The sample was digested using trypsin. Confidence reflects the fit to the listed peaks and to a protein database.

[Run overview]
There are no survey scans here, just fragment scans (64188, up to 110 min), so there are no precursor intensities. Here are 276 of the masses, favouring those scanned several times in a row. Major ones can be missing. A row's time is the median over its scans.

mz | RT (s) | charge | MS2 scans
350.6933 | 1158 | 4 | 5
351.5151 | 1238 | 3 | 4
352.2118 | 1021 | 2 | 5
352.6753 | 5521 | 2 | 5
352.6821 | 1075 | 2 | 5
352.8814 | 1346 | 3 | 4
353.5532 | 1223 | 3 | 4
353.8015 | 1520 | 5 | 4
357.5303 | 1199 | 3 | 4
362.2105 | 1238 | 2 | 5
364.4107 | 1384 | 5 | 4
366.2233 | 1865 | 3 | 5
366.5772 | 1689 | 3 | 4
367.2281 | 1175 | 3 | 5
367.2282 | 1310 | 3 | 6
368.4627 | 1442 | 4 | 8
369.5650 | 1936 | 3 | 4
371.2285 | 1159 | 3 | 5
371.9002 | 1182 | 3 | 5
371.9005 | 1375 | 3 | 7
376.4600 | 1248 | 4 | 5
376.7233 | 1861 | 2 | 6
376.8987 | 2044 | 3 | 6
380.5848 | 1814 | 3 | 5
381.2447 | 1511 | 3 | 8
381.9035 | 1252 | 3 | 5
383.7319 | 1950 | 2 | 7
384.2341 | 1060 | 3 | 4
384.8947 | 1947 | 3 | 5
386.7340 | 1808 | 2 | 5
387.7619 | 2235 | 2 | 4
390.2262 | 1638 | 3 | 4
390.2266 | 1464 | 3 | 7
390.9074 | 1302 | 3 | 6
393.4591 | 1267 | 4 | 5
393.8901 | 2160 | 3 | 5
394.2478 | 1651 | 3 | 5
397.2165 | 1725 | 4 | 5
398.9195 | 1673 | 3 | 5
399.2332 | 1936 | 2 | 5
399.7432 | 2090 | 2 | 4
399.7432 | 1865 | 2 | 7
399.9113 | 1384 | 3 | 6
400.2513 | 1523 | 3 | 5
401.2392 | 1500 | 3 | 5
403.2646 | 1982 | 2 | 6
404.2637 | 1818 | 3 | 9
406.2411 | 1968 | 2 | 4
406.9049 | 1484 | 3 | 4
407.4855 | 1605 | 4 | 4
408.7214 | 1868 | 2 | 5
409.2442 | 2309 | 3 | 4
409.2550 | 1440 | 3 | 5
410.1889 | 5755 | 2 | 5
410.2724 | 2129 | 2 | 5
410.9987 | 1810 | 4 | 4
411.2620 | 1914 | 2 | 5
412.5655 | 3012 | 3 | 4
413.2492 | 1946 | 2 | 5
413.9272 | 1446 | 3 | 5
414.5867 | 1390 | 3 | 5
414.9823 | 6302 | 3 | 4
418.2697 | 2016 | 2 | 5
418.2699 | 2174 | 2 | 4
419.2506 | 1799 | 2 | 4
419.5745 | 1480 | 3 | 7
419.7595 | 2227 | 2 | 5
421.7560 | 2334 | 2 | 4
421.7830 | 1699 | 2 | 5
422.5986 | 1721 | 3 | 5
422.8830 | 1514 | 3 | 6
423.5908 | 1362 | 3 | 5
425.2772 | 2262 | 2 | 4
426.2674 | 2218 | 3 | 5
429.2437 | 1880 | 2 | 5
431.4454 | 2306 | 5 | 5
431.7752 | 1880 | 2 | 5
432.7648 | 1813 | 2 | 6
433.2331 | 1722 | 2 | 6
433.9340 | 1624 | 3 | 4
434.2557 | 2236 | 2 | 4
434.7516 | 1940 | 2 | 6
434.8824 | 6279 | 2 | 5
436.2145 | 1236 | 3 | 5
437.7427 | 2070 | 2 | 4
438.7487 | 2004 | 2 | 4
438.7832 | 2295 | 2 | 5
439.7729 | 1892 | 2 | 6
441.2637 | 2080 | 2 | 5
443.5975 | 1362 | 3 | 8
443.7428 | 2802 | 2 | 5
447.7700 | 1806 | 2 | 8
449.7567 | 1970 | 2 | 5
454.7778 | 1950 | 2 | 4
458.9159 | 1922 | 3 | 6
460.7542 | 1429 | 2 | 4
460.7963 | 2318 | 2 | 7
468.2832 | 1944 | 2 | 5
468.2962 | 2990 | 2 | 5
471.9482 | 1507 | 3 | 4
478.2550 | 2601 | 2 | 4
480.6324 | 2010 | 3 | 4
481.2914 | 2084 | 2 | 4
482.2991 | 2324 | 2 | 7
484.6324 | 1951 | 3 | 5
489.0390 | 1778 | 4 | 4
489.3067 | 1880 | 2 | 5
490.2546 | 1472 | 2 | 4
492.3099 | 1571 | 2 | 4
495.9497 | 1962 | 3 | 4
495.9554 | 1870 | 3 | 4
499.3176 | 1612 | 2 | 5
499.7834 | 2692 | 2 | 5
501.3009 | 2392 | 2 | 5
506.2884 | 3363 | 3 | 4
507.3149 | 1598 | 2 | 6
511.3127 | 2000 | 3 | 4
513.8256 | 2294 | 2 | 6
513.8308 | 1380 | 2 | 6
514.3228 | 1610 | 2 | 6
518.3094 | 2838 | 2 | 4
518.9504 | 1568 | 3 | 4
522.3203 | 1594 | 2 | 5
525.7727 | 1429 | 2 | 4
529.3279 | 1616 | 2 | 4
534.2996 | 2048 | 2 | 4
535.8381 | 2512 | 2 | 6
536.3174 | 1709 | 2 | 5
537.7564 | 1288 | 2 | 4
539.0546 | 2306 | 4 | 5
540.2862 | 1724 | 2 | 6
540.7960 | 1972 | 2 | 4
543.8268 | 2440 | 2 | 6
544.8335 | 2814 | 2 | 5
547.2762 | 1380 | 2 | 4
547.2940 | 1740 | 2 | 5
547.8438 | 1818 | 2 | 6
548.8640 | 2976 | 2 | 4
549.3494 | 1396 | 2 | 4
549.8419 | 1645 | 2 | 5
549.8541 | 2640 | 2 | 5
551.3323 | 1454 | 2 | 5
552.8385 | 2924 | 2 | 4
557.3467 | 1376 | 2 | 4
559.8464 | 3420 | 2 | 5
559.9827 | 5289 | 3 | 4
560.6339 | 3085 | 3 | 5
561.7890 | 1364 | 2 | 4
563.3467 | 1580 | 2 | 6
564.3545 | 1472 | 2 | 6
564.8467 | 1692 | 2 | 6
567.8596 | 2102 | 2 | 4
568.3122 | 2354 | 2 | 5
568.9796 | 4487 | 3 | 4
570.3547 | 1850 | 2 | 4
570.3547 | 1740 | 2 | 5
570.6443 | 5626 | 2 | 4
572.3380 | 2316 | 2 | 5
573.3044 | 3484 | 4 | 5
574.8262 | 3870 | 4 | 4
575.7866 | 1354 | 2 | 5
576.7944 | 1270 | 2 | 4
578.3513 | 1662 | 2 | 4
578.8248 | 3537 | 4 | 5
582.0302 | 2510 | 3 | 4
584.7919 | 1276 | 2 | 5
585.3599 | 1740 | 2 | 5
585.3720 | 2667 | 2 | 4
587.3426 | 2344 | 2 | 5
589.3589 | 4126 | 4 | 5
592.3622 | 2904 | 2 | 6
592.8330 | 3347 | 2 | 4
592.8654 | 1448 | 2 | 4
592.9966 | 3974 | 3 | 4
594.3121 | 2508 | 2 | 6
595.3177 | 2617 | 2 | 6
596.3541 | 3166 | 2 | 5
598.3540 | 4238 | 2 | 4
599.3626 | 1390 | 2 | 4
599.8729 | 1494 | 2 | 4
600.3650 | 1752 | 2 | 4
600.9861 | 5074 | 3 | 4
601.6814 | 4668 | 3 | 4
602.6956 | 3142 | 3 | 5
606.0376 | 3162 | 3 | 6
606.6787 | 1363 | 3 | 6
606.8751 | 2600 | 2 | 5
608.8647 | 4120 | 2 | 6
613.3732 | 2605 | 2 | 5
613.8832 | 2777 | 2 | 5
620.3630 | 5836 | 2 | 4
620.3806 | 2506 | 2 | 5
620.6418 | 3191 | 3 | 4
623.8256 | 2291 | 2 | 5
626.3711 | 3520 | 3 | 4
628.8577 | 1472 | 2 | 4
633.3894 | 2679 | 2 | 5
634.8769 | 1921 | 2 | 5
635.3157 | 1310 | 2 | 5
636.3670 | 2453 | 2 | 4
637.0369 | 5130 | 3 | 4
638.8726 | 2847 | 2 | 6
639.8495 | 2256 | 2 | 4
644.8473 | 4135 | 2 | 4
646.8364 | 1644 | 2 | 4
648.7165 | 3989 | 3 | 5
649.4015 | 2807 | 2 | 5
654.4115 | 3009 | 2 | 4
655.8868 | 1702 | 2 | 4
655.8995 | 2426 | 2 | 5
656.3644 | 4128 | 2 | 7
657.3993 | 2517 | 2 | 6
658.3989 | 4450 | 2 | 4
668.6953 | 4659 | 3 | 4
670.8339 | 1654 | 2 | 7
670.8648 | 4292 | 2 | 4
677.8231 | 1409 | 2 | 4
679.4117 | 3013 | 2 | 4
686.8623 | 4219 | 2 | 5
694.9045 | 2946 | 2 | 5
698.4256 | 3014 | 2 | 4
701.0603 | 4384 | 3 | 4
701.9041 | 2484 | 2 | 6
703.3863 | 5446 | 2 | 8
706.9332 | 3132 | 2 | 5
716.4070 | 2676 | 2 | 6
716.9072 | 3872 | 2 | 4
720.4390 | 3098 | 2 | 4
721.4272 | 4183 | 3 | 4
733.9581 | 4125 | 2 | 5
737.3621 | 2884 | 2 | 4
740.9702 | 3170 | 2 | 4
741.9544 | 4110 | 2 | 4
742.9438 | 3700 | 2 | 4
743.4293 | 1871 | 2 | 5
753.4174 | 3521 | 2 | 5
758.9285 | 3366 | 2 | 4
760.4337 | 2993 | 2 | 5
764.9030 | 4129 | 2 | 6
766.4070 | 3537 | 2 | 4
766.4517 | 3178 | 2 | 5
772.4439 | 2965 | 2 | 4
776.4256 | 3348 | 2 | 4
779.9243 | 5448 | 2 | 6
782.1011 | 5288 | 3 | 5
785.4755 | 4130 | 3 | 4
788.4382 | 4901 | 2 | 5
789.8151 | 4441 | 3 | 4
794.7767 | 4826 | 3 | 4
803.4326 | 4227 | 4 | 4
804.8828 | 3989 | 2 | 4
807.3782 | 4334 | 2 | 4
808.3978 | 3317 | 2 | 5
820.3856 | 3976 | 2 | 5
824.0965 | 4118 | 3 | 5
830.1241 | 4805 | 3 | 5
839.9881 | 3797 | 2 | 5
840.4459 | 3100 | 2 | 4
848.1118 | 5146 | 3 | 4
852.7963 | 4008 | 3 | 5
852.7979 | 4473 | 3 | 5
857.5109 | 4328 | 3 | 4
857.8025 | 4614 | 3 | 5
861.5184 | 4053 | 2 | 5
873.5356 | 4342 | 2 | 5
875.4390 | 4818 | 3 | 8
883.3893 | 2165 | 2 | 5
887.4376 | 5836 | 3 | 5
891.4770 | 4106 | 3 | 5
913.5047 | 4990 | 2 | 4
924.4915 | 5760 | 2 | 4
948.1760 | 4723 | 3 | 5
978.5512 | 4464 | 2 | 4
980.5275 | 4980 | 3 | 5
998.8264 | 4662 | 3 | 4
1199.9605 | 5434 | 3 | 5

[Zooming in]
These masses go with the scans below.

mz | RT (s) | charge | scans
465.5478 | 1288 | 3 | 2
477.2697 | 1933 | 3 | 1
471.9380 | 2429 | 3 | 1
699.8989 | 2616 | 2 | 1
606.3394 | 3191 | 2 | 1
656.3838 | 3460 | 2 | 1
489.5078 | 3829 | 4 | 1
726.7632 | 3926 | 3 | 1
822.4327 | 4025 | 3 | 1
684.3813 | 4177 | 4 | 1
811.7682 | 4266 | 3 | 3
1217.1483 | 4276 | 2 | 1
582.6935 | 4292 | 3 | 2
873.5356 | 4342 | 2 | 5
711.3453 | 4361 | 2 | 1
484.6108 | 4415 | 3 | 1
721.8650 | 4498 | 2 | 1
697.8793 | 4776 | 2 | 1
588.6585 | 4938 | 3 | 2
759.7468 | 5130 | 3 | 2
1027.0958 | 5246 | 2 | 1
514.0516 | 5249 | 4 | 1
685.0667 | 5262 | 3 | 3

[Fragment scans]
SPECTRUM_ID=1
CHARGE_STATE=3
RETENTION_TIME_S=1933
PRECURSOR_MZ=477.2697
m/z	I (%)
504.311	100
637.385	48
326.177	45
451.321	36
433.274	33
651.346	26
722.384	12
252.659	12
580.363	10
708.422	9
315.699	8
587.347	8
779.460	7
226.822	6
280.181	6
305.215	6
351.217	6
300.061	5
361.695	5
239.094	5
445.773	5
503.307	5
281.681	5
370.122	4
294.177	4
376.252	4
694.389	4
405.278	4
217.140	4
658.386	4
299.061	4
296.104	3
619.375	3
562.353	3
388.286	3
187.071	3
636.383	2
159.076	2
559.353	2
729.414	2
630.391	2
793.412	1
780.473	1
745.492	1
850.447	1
Ions assigned:
451.321  y1
580.363  y2
637.385  y3
708.422  y4
779.460  y5
433.274  b1
504.311  b2
651.346  b3
722.384  b4
850.447  b6
562.353  y2-H2O
281.681  y2-H2O²⁺
619.375  y3-H2O
587.347  b3-CH4SO
658.386  b4-CH4SO
405.278  a1
694.389  a4
159.076  int(GE-CO)
187.071  int(GE)
305.215  intact tag
Suggested sequence: [+304.2071]-QAM[+15.9949]AAGEK[+304.2071] (99%)

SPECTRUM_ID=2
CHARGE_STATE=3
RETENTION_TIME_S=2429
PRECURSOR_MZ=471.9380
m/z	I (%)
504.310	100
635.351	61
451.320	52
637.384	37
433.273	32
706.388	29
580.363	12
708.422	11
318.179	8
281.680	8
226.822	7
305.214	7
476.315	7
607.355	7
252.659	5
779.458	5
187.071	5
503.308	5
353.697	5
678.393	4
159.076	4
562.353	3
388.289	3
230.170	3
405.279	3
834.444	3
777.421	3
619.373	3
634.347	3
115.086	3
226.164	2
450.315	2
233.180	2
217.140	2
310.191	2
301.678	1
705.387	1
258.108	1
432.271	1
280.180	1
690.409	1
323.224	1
Compared with scan 1, the neutral mass is about 16.00 Da lighter. Recurring here: that scan's b1, b2, y1, y2, y3, y4 and y5. Moved by the same mass: scan 1's b3 to 635.351, b4 to 706.388, b6 to 834.444.
Ions assigned:
451.320  y1
226.164  y1²⁺
580.363  y2
637.384  y3
708.422  y4
779.458  y5
433.273  b1
504.310  b2
635.351  b3
706.388  b4
777.421  b5
834.444  b6
562.353  y2-H2O
281.680  y2-H2O²⁺
619.373  y3-H2O
310.191  y3-H2O²⁺
690.409  y4-H2O
405.279  a1
476.315  a2
607.355  a3
678.393  a4
159.076  int(GE-CO)
187.071  int(GE)
258.108  int(AGE)
305.214  intact tag
Suggested sequence: [+304.2071]-QAMAAGEK[+304.2071] (99%)

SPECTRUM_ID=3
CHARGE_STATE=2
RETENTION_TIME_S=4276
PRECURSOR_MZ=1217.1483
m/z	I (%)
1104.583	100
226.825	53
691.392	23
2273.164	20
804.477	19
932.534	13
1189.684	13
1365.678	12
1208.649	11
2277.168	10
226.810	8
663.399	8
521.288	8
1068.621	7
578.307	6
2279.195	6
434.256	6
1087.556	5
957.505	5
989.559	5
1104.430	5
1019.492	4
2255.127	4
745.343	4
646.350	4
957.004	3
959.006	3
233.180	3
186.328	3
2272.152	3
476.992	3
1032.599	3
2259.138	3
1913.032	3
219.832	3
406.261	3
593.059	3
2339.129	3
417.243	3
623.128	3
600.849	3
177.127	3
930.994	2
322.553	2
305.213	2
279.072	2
Ions assigned:
417.243  y3
646.350  y5
1365.678  y11
957.004  y13²⁺
406.261  b1
521.288  b2
1068.621  b4
305.213  intact tag
957.505  y13²⁺ isotope
Suggested sequence: [+304.2071]-TDK[+304.2071]DSLFWGEQTIER (90%)

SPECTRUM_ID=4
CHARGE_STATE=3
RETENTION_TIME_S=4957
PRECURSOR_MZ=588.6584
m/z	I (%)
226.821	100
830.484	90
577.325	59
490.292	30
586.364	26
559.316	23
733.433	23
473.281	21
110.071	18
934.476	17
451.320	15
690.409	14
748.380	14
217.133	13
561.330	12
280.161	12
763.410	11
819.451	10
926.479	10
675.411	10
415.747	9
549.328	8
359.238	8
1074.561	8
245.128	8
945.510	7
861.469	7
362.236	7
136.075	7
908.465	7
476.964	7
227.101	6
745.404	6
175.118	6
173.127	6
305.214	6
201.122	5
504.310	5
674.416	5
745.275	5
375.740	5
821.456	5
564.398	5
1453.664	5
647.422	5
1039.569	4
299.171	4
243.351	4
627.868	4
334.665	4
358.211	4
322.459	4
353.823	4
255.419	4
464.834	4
Ions assigned:
175.118  y1
359.238  y3
473.281  y4
586.364  y5
733.433  y6
830.484  y7
415.747  y7²⁺
945.510  y8
1074.561  y9
362.236  b1
490.292  b2
577.325  b3
690.409  b4
819.451  b5
934.476  b6
559.316  b3-H2O
549.328  a3
173.127  int(SL-CO)
201.122  int(SL)
217.133  int(PF-CO)
245.128  int(PF)
299.171  int(LNA)
358.211  int(PFL)
305.214  intact tag
Suggested sequence: [+304.2071]-GQSLQ[+0.9840]DPFLNALR (99%)

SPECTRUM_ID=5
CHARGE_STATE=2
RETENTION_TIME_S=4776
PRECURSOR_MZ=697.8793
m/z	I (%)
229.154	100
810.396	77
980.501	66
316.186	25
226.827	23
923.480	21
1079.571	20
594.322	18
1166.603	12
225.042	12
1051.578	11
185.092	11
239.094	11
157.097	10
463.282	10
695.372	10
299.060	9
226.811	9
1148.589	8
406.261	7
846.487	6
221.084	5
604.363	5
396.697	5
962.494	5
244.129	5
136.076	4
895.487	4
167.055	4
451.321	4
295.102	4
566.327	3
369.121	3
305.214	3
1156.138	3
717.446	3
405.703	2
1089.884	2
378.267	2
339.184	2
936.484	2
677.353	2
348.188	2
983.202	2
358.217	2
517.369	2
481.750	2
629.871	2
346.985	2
Ions assigned:
229.154  y2
316.186  y3
406.261  b1
463.282  b2
594.322  b3
695.372  b4
810.396  b5
923.480  b6
980.501  b7
1079.571  b8
1166.603  b9
677.353  b4-H2O
962.494  b7-H2O
1148.589  b9-H2O
378.267  a1
566.327  a3
895.487  a6
1051.578  a8
157.097  int(GV)
185.092  int(SP)
244.129  int(GVS)
305.214  intact tag
Suggested sequence: [+304.2071]-TGMTDLGVSPL (99%)

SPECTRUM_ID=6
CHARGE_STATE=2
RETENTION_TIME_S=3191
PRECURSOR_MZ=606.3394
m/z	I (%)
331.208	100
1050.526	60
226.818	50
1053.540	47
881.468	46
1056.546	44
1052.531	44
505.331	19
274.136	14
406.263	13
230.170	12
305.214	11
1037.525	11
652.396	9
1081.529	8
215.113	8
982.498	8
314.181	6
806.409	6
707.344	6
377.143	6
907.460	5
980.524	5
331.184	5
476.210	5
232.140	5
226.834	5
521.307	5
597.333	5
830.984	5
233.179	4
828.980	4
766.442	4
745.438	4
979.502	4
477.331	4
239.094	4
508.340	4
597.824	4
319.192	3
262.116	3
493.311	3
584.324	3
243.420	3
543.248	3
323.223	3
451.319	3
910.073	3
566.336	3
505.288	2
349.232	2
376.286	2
Ions assigned:
232.140  y2
331.208  y3
707.344  y6
806.409  y7
406.263  b1
505.331  b2
652.396  b3
766.442  b4
881.468  b5
980.524  b6
215.113  y2-NH3
314.181  y3-NH3
543.248  y5-NH3
477.331  a2
597.333  precursor-H2O²⁺
597.824  precursor-NH3²⁺
377.143  int(FND)
476.210  int(VFND)
305.214  intact tag
Suggested sequence: [+304.2071]-TVFNDVGR (99%)

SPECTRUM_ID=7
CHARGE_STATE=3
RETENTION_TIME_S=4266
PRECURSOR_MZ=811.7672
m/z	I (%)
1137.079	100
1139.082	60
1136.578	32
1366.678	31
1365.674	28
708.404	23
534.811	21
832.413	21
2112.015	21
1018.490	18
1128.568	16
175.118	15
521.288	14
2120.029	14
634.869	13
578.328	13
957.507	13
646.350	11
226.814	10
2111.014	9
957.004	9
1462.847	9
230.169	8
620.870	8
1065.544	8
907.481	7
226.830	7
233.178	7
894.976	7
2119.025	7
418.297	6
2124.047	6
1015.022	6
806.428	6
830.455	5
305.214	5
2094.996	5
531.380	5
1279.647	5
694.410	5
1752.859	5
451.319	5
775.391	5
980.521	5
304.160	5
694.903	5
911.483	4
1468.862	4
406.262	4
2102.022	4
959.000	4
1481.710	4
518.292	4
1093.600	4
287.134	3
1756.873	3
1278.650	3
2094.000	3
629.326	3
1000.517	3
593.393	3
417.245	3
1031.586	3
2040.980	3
The same neutral mass as scan 3, in a different charge state and at about the same time. The peaks in common include that scan's b1, b2, y3, y5, y11 and y13²⁺.
Ions assigned:
175.118  y1
304.160  y2
417.245  y3
518.292  y4
646.350  y5
775.391  y6
832.413  y7
1018.490  y8
1278.650  y10
1365.674  y11
957.004  y13²⁺
406.262  b1
521.288  b2
534.811  b4²⁺
578.328  b5²⁺
634.869  b6²⁺
708.404  b7²⁺
287.134  y2-NH3
629.326  y5-NH3
1000.517  b12-NH3²⁺
305.214  intact tag
957.507  y13²⁺ isotope
1366.678  y11 isotope
Suggested sequence: [+304.2071]-TDK[+304.2071]DSLFWGEQTIER (99%)
Likely co-fragmented peptide: [+304.2071]-LLIEEEAAK[+304.2071] (2+, m/z 812.49): y1 451.319, b2 531.380, y3 593.393, y6 980.521, b6 1031.586, y7 1093.600

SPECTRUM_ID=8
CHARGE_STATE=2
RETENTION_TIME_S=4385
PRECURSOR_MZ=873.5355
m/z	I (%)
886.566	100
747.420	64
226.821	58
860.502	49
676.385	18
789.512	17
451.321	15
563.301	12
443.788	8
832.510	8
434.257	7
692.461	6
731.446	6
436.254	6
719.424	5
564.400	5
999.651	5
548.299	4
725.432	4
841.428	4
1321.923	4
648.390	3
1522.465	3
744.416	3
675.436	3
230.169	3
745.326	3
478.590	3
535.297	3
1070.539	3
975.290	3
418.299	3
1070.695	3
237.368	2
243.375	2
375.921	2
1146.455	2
Ions assigned:
451.321  y1
564.400  y2
692.461  y3
789.512  y4
886.566  y5
443.788  y5²⁺
999.651  y6
1070.695  y7
434.257  b1
563.301  b2
676.385  b3
747.420  b4
860.502  b5
675.436  y3-NH3
535.297  a2
648.390  a3
719.424  a4
832.510  a5
436.254  int(IPPQ)
Suggested sequence: [+304.2071]-EELAIPPQIK[+304.2071] (99%)

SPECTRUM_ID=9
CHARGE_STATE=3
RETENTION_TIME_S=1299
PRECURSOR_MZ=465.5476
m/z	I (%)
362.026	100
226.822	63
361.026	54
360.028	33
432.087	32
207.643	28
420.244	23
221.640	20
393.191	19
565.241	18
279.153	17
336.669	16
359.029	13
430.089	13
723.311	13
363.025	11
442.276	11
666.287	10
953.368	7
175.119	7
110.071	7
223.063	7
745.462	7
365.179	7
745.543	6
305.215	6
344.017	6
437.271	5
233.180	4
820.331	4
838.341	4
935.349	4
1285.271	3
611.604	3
Ions assigned:
175.119  y1
393.191  y3
565.241  y5
666.287  y6
723.311  y7
838.341  y8
953.368  y9
442.276  b1
221.640  b1²⁺
279.153  b2²⁺
336.669  b3²⁺
365.179  b4²⁺
820.331  y8-H2O
935.349  y9-H2O
110.071  imm(H)
305.215  intact tag
Suggested sequence: [+304.2071]-HDDGTGDMSR (99%)

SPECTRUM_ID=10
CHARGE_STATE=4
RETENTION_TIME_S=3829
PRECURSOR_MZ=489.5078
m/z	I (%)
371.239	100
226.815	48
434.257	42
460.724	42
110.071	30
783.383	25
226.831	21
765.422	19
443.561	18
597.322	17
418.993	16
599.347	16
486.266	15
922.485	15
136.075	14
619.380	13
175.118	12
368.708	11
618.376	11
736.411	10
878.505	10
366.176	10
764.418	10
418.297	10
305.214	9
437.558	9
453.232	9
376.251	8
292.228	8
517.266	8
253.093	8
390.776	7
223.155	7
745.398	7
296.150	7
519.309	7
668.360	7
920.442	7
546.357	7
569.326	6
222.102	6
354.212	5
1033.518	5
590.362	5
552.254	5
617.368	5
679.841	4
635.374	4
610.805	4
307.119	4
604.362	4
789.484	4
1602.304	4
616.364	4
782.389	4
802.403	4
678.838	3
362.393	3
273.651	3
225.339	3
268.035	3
Ions assigned:
175.118  y1
371.239  y3
486.266  y4
599.347  y5
736.411  y6
368.708  y6²⁺
922.485  y7
434.257  b1
597.322  b2
668.360  b3
783.383  b4
920.442  b5
460.724  b5²⁺
1033.518  b6
517.266  b6²⁺
678.838  b8²⁺
354.212  y3-NH3
453.232  y7-NH3²⁺
569.326  a2
253.093  int(DH)
366.176  int(DHI)
552.254  int(DHIW)
110.071  imm(H)
136.075  imm(Y)
305.214  intact tag
Suggested sequence: [+304.2071]-EYADHIWHIDPVR (99%)

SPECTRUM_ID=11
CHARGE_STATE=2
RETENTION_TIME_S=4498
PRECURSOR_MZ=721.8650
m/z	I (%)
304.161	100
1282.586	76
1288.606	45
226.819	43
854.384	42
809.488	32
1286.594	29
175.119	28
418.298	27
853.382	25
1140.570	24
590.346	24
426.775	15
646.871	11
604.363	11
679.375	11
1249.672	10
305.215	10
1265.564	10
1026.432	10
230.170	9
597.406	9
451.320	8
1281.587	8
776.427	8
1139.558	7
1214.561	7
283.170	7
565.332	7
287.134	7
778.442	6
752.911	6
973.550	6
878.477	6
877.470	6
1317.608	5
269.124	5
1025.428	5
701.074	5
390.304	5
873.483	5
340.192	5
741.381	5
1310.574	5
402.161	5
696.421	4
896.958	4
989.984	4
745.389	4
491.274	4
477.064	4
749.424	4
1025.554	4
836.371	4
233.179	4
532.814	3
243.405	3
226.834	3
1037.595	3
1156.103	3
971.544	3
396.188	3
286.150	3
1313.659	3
Ions assigned:
175.119  y1
304.161  y2
853.382  y6
1025.428  y8
418.298  b1
590.346  b3
776.427  b4
877.470  b5
1139.558  b7
286.150  y2-H2O
287.134  y2-NH3
402.161  y3-NH3
390.304  a1
305.215  intact tag
878.477  b5 isotope
Suggested sequence: [+304.2071]-LGDWTFDER (99%)

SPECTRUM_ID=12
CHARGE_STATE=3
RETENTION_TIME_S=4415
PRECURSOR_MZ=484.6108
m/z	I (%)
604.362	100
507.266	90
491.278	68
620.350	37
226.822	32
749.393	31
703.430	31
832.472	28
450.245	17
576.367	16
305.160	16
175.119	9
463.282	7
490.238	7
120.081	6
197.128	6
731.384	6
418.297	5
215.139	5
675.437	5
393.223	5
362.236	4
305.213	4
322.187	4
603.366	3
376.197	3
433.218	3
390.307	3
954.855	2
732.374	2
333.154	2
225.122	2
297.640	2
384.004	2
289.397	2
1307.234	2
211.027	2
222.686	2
Ions assigned:
175.119  y1
322.187  y2
393.223  y3
450.245  y4
507.266  y5
620.350  y6
749.393  y7
362.236  b1
491.278  b2
604.362  b3
703.430  b4
832.472  b5
305.160  y2-NH3
376.197  y3-NH3
433.218  y4-NH3
490.238  y5-NH3
731.384  y7-H2O
463.282  a2
576.367  a3
675.437  a4
333.154  int(GGAF)
120.081  imm(F)
305.213  intact tag
Suggested sequence: [+304.2071]-GELVEIGGAFR (99%)

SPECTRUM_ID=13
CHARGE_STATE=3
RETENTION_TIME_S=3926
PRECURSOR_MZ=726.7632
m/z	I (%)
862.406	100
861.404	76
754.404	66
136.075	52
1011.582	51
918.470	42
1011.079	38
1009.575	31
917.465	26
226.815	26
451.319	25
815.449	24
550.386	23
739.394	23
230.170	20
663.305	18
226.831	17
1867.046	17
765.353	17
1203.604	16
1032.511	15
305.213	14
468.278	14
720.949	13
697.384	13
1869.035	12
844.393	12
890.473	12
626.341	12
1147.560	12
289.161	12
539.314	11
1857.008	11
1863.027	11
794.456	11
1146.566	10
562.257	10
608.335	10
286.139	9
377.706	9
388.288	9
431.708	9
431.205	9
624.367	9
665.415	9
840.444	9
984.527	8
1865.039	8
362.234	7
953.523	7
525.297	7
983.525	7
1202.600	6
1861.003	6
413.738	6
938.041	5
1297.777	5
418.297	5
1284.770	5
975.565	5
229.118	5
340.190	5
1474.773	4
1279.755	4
Ions assigned: none
Suggested sequence: not identified

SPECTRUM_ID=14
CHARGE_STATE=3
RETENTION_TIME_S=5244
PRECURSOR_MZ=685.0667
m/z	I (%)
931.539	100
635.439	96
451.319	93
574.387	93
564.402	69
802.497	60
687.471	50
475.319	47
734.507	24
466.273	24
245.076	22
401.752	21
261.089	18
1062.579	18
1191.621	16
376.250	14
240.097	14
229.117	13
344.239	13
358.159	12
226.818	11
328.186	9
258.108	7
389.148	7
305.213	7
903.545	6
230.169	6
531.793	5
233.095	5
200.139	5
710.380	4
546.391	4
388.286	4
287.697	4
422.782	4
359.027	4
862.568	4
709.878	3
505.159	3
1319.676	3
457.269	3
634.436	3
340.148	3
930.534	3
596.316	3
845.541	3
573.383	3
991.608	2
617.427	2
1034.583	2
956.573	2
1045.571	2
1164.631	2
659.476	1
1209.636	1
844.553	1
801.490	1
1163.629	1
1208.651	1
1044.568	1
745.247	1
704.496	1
Ions assigned:
451.319  y1
564.402  y2
635.439  y3
734.507  y4
862.568  y5
991.608  y6
376.250  b1
475.319  b2
574.387  b3
687.471  b4
802.497  b5
931.539  b6
1062.579  b7
1191.621  b8
1319.676  b9
617.427  y3-H2O
845.541  y5-NH3
1044.568  b7-H2O
546.391  a3
659.476  a4
903.545  a6
1034.583  a7
1163.629  a8
229.117  int(LD)
233.095  int(EM-CO)
240.097  int(EQ-H2O)
245.076  int(DE)
258.108  int(EQ)
261.089  int(EM)
328.186  int(VLD)
340.148  int(LDE-H2O)
358.159  int(LDE)
389.148  int(MEQ)
505.159  int(DEME)
305.213  intact tag
1164.631  a8 isotope
Suggested sequence: [+304.2071]-AVVLDEMEQVALK[+304.2071] (99%)

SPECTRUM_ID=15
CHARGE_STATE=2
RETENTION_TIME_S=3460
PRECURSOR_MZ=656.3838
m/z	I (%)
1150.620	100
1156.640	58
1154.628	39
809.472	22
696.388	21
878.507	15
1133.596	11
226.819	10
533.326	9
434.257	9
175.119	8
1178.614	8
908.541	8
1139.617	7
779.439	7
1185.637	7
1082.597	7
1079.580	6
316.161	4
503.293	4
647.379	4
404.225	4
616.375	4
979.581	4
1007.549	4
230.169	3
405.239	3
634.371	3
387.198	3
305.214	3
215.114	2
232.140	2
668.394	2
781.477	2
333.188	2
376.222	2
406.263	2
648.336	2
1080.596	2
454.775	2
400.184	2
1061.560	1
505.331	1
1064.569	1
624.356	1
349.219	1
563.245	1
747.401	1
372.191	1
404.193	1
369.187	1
Ions assigned:
175.119  y1
232.140  y2
333.188  y3
404.225  y4
503.293  y5
616.375  y6
779.439  y7
878.507  y8
434.257  b1
533.326  b2
696.388  b3
809.472  b4
908.541  b5
979.581  b6
215.114  y2-NH3
316.161  y3-NH3
387.198  y4-NH3
406.263  a1
505.331  a2
668.394  a3
781.477  a4
647.379  precursor-H2O²⁺
376.222  int(VYI)
305.214  intact tag
Suggested sequence: [+304.2071]-EVYIVATGR (99%)

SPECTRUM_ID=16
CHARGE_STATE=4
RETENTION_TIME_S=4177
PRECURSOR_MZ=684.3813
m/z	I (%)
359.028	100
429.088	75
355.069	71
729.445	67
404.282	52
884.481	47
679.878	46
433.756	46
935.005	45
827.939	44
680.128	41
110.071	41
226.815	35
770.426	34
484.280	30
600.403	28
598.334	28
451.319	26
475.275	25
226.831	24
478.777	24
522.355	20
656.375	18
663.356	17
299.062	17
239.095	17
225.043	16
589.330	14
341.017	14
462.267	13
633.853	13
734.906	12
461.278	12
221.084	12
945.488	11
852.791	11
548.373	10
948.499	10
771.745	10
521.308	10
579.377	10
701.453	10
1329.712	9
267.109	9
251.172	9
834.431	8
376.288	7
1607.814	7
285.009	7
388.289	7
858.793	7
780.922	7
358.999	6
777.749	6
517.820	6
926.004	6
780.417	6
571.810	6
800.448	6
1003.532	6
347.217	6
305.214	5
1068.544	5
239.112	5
Ions assigned:
451.319  y1
522.355  y2
800.448  y4
478.777  y5²⁺
571.810  y7²⁺
734.906  y10²⁺
770.426  y11²⁺
827.939  y12²⁺
884.481  y13²⁺
935.005  y14²⁺
1003.532  y15²⁺
777.749  y18³⁺
404.282  b1
600.403  b3
729.445  b4
433.756  b5²⁺
484.280  b6²⁺
598.334  b8²⁺
633.853  b9²⁺
926.004  y14-H2O²⁺
475.275  b6-H2O²⁺
589.330  b8-H2O²⁺
376.288  a1
701.453  a4
679.878  precursor-H2O⁴⁺
680.128  precursor-NH3⁴⁺
239.112  int(HT)
267.109  int(EH)
110.071  imm(H)
305.214  intact tag
Suggested sequence: [+304.2071]-VPVEHTLDAVNIADRYDAK[+304.2071] (99%)

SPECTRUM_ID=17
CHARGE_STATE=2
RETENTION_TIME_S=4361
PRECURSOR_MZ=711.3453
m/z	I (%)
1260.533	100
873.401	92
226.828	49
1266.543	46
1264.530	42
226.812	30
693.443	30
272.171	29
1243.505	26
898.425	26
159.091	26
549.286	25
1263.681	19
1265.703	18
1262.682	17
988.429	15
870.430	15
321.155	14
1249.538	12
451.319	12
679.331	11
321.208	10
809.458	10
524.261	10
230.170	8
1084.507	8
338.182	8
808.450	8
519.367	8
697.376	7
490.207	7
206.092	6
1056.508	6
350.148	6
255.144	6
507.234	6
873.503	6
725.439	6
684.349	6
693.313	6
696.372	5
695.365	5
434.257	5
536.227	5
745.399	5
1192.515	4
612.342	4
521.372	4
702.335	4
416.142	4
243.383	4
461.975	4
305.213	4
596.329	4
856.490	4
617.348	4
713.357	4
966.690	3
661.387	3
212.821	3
Ions assigned:
338.182  y2
524.261  y3
873.401  y5
988.429  y6
434.257  b1
549.286  b2
898.425  b4
1084.507  b5
321.155  y2-NH3
507.234  y3-NH3
693.313  y4-NH3
684.349  a3
870.430  a4
1056.508  a5
702.335  precursor-H2O²⁺
536.227  int(YWW)
159.091  imm(W)
305.213  intact tag
Suggested sequence: [+304.2071]-EDYWWYR (90%)

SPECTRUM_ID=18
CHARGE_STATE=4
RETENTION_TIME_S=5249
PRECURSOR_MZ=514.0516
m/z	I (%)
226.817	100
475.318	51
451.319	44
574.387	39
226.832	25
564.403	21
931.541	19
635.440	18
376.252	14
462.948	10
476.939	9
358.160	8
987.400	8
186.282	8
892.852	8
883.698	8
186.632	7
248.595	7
The same neutral mass as scan 14, in a different charge state and at about the same time. The peaks in common include scan 14's b1, b2, b3, b6, y1, y2 and y3.
Ions assigned:
451.319  y1
564.403  y2
635.440  y3
376.252  b1
475.318  b2
574.387  b3
931.541  b6
358.160  int(LDE)
Suggested sequence: [+304.2071]-AVVLDEMEQVALK[+304.2071] (99%)

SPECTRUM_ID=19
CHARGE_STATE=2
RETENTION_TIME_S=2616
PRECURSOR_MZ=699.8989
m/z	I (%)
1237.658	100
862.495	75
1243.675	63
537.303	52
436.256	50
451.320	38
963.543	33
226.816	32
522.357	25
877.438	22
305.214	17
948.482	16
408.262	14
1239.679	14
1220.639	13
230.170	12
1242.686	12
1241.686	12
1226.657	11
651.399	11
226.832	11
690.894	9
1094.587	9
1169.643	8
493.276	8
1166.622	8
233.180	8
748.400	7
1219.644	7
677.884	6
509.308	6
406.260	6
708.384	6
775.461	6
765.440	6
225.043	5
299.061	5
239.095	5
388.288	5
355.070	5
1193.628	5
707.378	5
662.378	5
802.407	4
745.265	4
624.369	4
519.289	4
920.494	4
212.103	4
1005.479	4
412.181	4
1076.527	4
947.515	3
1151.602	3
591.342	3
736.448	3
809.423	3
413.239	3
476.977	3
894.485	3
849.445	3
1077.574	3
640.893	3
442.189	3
Ions assigned:
451.320  y1
522.357  y2
651.399  y3
765.440  y4
862.495  y5
963.543  y6
436.256  b1
537.303  b2
748.400  b4
877.438  b5
948.482  b6
519.289  b2-H2O
408.262  a1
509.308  a2
849.445  a5
690.894  precursor-H2O²⁺
212.103  int(PN)
412.181  int(PNEA)
305.214  intact tag
Suggested sequence: [+304.2071]-MTPNEAK[+304.2071] (99%)
Likely co-fragmented peptide: [+304.2071]-TQGALGDK[+304.2071] (2+, m/z 699.42): b3 591.342, b4 662.378, y4 736.448, b5 775.461, b7 947.515

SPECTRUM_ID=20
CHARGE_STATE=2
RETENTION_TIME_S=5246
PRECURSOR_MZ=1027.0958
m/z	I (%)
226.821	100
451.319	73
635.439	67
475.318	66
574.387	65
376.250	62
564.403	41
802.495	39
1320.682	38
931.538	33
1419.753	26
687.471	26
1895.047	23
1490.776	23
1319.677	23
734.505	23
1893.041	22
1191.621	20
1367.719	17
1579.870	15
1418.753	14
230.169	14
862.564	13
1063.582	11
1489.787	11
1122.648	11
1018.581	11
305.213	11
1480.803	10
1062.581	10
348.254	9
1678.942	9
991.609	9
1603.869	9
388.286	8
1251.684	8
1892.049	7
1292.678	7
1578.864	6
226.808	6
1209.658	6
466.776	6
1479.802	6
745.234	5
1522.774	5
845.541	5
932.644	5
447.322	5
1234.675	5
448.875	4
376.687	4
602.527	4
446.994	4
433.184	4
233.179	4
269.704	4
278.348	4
The same neutral mass as scan 18, in a different charge state and at about the same time. Shared peaks include that scan's b1, b2, b3, b6, y1, y2 and y3.
Ions assigned:
451.319  y1
564.403  y2
635.439  y3
734.505  y4
862.564  y5
991.609  y6
1122.648  y7
1251.684  y8
1479.802  y10
1578.864  y11
376.250  b1
475.318  b2
574.387  b3
687.471  b4
802.495  b5
931.538  b6
1062.581  b7
1191.621  b8
1319.677  b9
1418.753  b10
1489.787  b11
845.541  y5-NH3
348.254  a1
447.322  a2
1018.581  precursor-NH3²⁺
305.213  intact tag
1063.582  b7 isotope
Suggested sequence: [+304.2071]-AVVLDEMEQVALK[+304.2071] (99%)

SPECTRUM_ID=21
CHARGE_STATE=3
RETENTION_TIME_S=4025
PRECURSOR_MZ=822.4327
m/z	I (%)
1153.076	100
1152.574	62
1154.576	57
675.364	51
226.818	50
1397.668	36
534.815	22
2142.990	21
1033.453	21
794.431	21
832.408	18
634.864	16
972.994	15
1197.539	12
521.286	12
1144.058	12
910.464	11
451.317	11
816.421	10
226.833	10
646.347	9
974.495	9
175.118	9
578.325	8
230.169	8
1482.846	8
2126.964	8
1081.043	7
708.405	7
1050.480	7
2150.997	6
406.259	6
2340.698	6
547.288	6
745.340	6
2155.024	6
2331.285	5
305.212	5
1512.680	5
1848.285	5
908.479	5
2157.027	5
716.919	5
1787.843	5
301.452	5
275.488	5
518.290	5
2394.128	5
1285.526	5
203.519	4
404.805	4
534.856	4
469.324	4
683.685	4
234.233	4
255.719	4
Against scan 3, this peptide measures about 31.99 Da heavier. The peaks in common include scan 3's b1, b2 and y5. Shifted by that mass, divided by the ion's charge: scan 3's y11 to 1397.668, y13²⁺ to 972.994.
Ions assigned:
175.118  y1
518.290  y4
646.347  y5
832.408  y7
1050.480  y8
1197.539  y9
1397.668  y11
1512.680  y12
972.994  y13²⁺
406.259  b1
521.286  b2
534.815  b4²⁺
578.325  b5²⁺
634.864  b6²⁺
708.405  b7²⁺
910.464  b10²⁺
974.495  b11²⁺
1033.453  y8-NH3
816.421  precursor-H2O³⁺
305.212  intact tag
Suggested sequence: [+304.2071]-TDK[+304.2071]DSLFW[+31.9898]GEQTIER (90%)

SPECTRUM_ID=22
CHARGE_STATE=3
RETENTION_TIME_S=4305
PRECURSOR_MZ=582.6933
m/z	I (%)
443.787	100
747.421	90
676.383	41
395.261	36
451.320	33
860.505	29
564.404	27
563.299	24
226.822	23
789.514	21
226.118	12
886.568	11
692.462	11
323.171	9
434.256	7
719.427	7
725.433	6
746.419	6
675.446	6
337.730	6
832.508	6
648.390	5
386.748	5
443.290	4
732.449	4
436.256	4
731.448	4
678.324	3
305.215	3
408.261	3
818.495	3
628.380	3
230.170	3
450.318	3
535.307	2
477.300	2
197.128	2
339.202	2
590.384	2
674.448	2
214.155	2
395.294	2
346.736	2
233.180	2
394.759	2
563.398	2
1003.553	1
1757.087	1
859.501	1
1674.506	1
Same neutral mass as scan 8, in a different charge state. Shared peaks include that scan's b4, b5, y1, y2, y3, y4, y5 and y5²⁺.
Ions assigned:
451.320  y1
564.404  y2
692.462  y3
346.736  y3²⁺
789.514  y4
395.261  y4²⁺
886.568  y5
443.787  y5²⁺
434.256  b1
563.299  b2
676.383  b3
747.421  b4
860.505  b5
674.448  y3-H2O
386.748  y4-NH3²⁺
535.307  a2
648.390  a3
719.427  a4
832.508  a5
226.118  int(PQ)
323.171  int(PPQ)
339.202  int(PQI)
436.256  int(IPPQ)
305.215  intact tag
Suggested sequence: [+304.2071]-EELAIPPQIK[+304.2071] (99%)

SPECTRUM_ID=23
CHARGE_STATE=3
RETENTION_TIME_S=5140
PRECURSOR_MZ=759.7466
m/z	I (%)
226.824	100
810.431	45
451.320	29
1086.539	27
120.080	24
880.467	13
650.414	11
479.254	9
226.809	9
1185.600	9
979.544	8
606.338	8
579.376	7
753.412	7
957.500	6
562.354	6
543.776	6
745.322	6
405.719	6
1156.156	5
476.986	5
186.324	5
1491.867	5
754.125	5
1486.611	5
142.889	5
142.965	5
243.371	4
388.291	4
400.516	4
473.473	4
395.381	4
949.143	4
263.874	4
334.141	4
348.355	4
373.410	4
Ions assigned:
451.320  y1
579.376  y2
650.414  y3
880.467  y5
979.544  y6
606.338  b3
753.412  b4
810.431  b5
957.500  b6
1086.539  b7
1185.600  b8
562.354  y2-NH3
334.141  int(GFE)
120.080  imm(F)
Suggested sequence: [+304.2071]-AETFGFEVIVDDAQK[+304.2071] (99%)

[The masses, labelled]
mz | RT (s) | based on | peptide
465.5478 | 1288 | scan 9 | [+304.2071]-HDDGTGDMSR
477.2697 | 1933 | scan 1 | [+304.2071]-QAM[+15.9949]AAGEK[+304.2071]
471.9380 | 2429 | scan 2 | [+304.2071]-QAMAAGEK[+304.2071]
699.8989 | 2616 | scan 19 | [+304.2071]-MTPNEAK[+304.2071]
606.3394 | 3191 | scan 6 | [+304.2071]-TVFNDVGR
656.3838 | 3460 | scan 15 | [+304.2071]-EVYIVATGR
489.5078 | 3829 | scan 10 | [+304.2071]-EYADHIWHIDPVR
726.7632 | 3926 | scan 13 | unlabelled
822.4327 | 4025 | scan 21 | [+304.2071]-TDK[+304.2071]DSLFW[+31.9898]GEQTIER
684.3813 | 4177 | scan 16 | [+304.2071]-VPVEHTLDAVNIADRYDAK[+304.2071]
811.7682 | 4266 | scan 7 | [+304.2071]-TDK[+304.2071]DSLFWGEQTIER
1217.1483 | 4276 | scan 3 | [+304.2071]-TDK[+304.2071]DSLFWGEQTIER
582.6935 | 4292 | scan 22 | [+304.2071]-EELAIPPQIK[+304.2071]
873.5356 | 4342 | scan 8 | [+304.2071]-EELAIPPQIK[+304.2071]
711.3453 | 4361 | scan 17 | [+304.2071]-EDYWWYR
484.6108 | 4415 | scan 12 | [+304.2071]-GELVEIGGAFR
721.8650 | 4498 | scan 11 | [+304.2071]-LGDWTFDER
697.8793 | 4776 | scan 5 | [+304.2071]-TGMTDLGVSPL
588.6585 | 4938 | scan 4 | [+304.2071]-GQSLQ[+0.9840]DPFLNALR
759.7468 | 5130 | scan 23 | [+304.2071]-AETFGFEVIVDDAQK[+304.2071]
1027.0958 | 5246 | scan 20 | [+304.2071]-AVVLDEMEQVALK[+304.2071]
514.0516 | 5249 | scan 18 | [+304.2071]-AVVLDEMEQVALK[+304.2071]
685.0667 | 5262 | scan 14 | [+304.2071]-AVVLDEMEQVALK[+304.2071]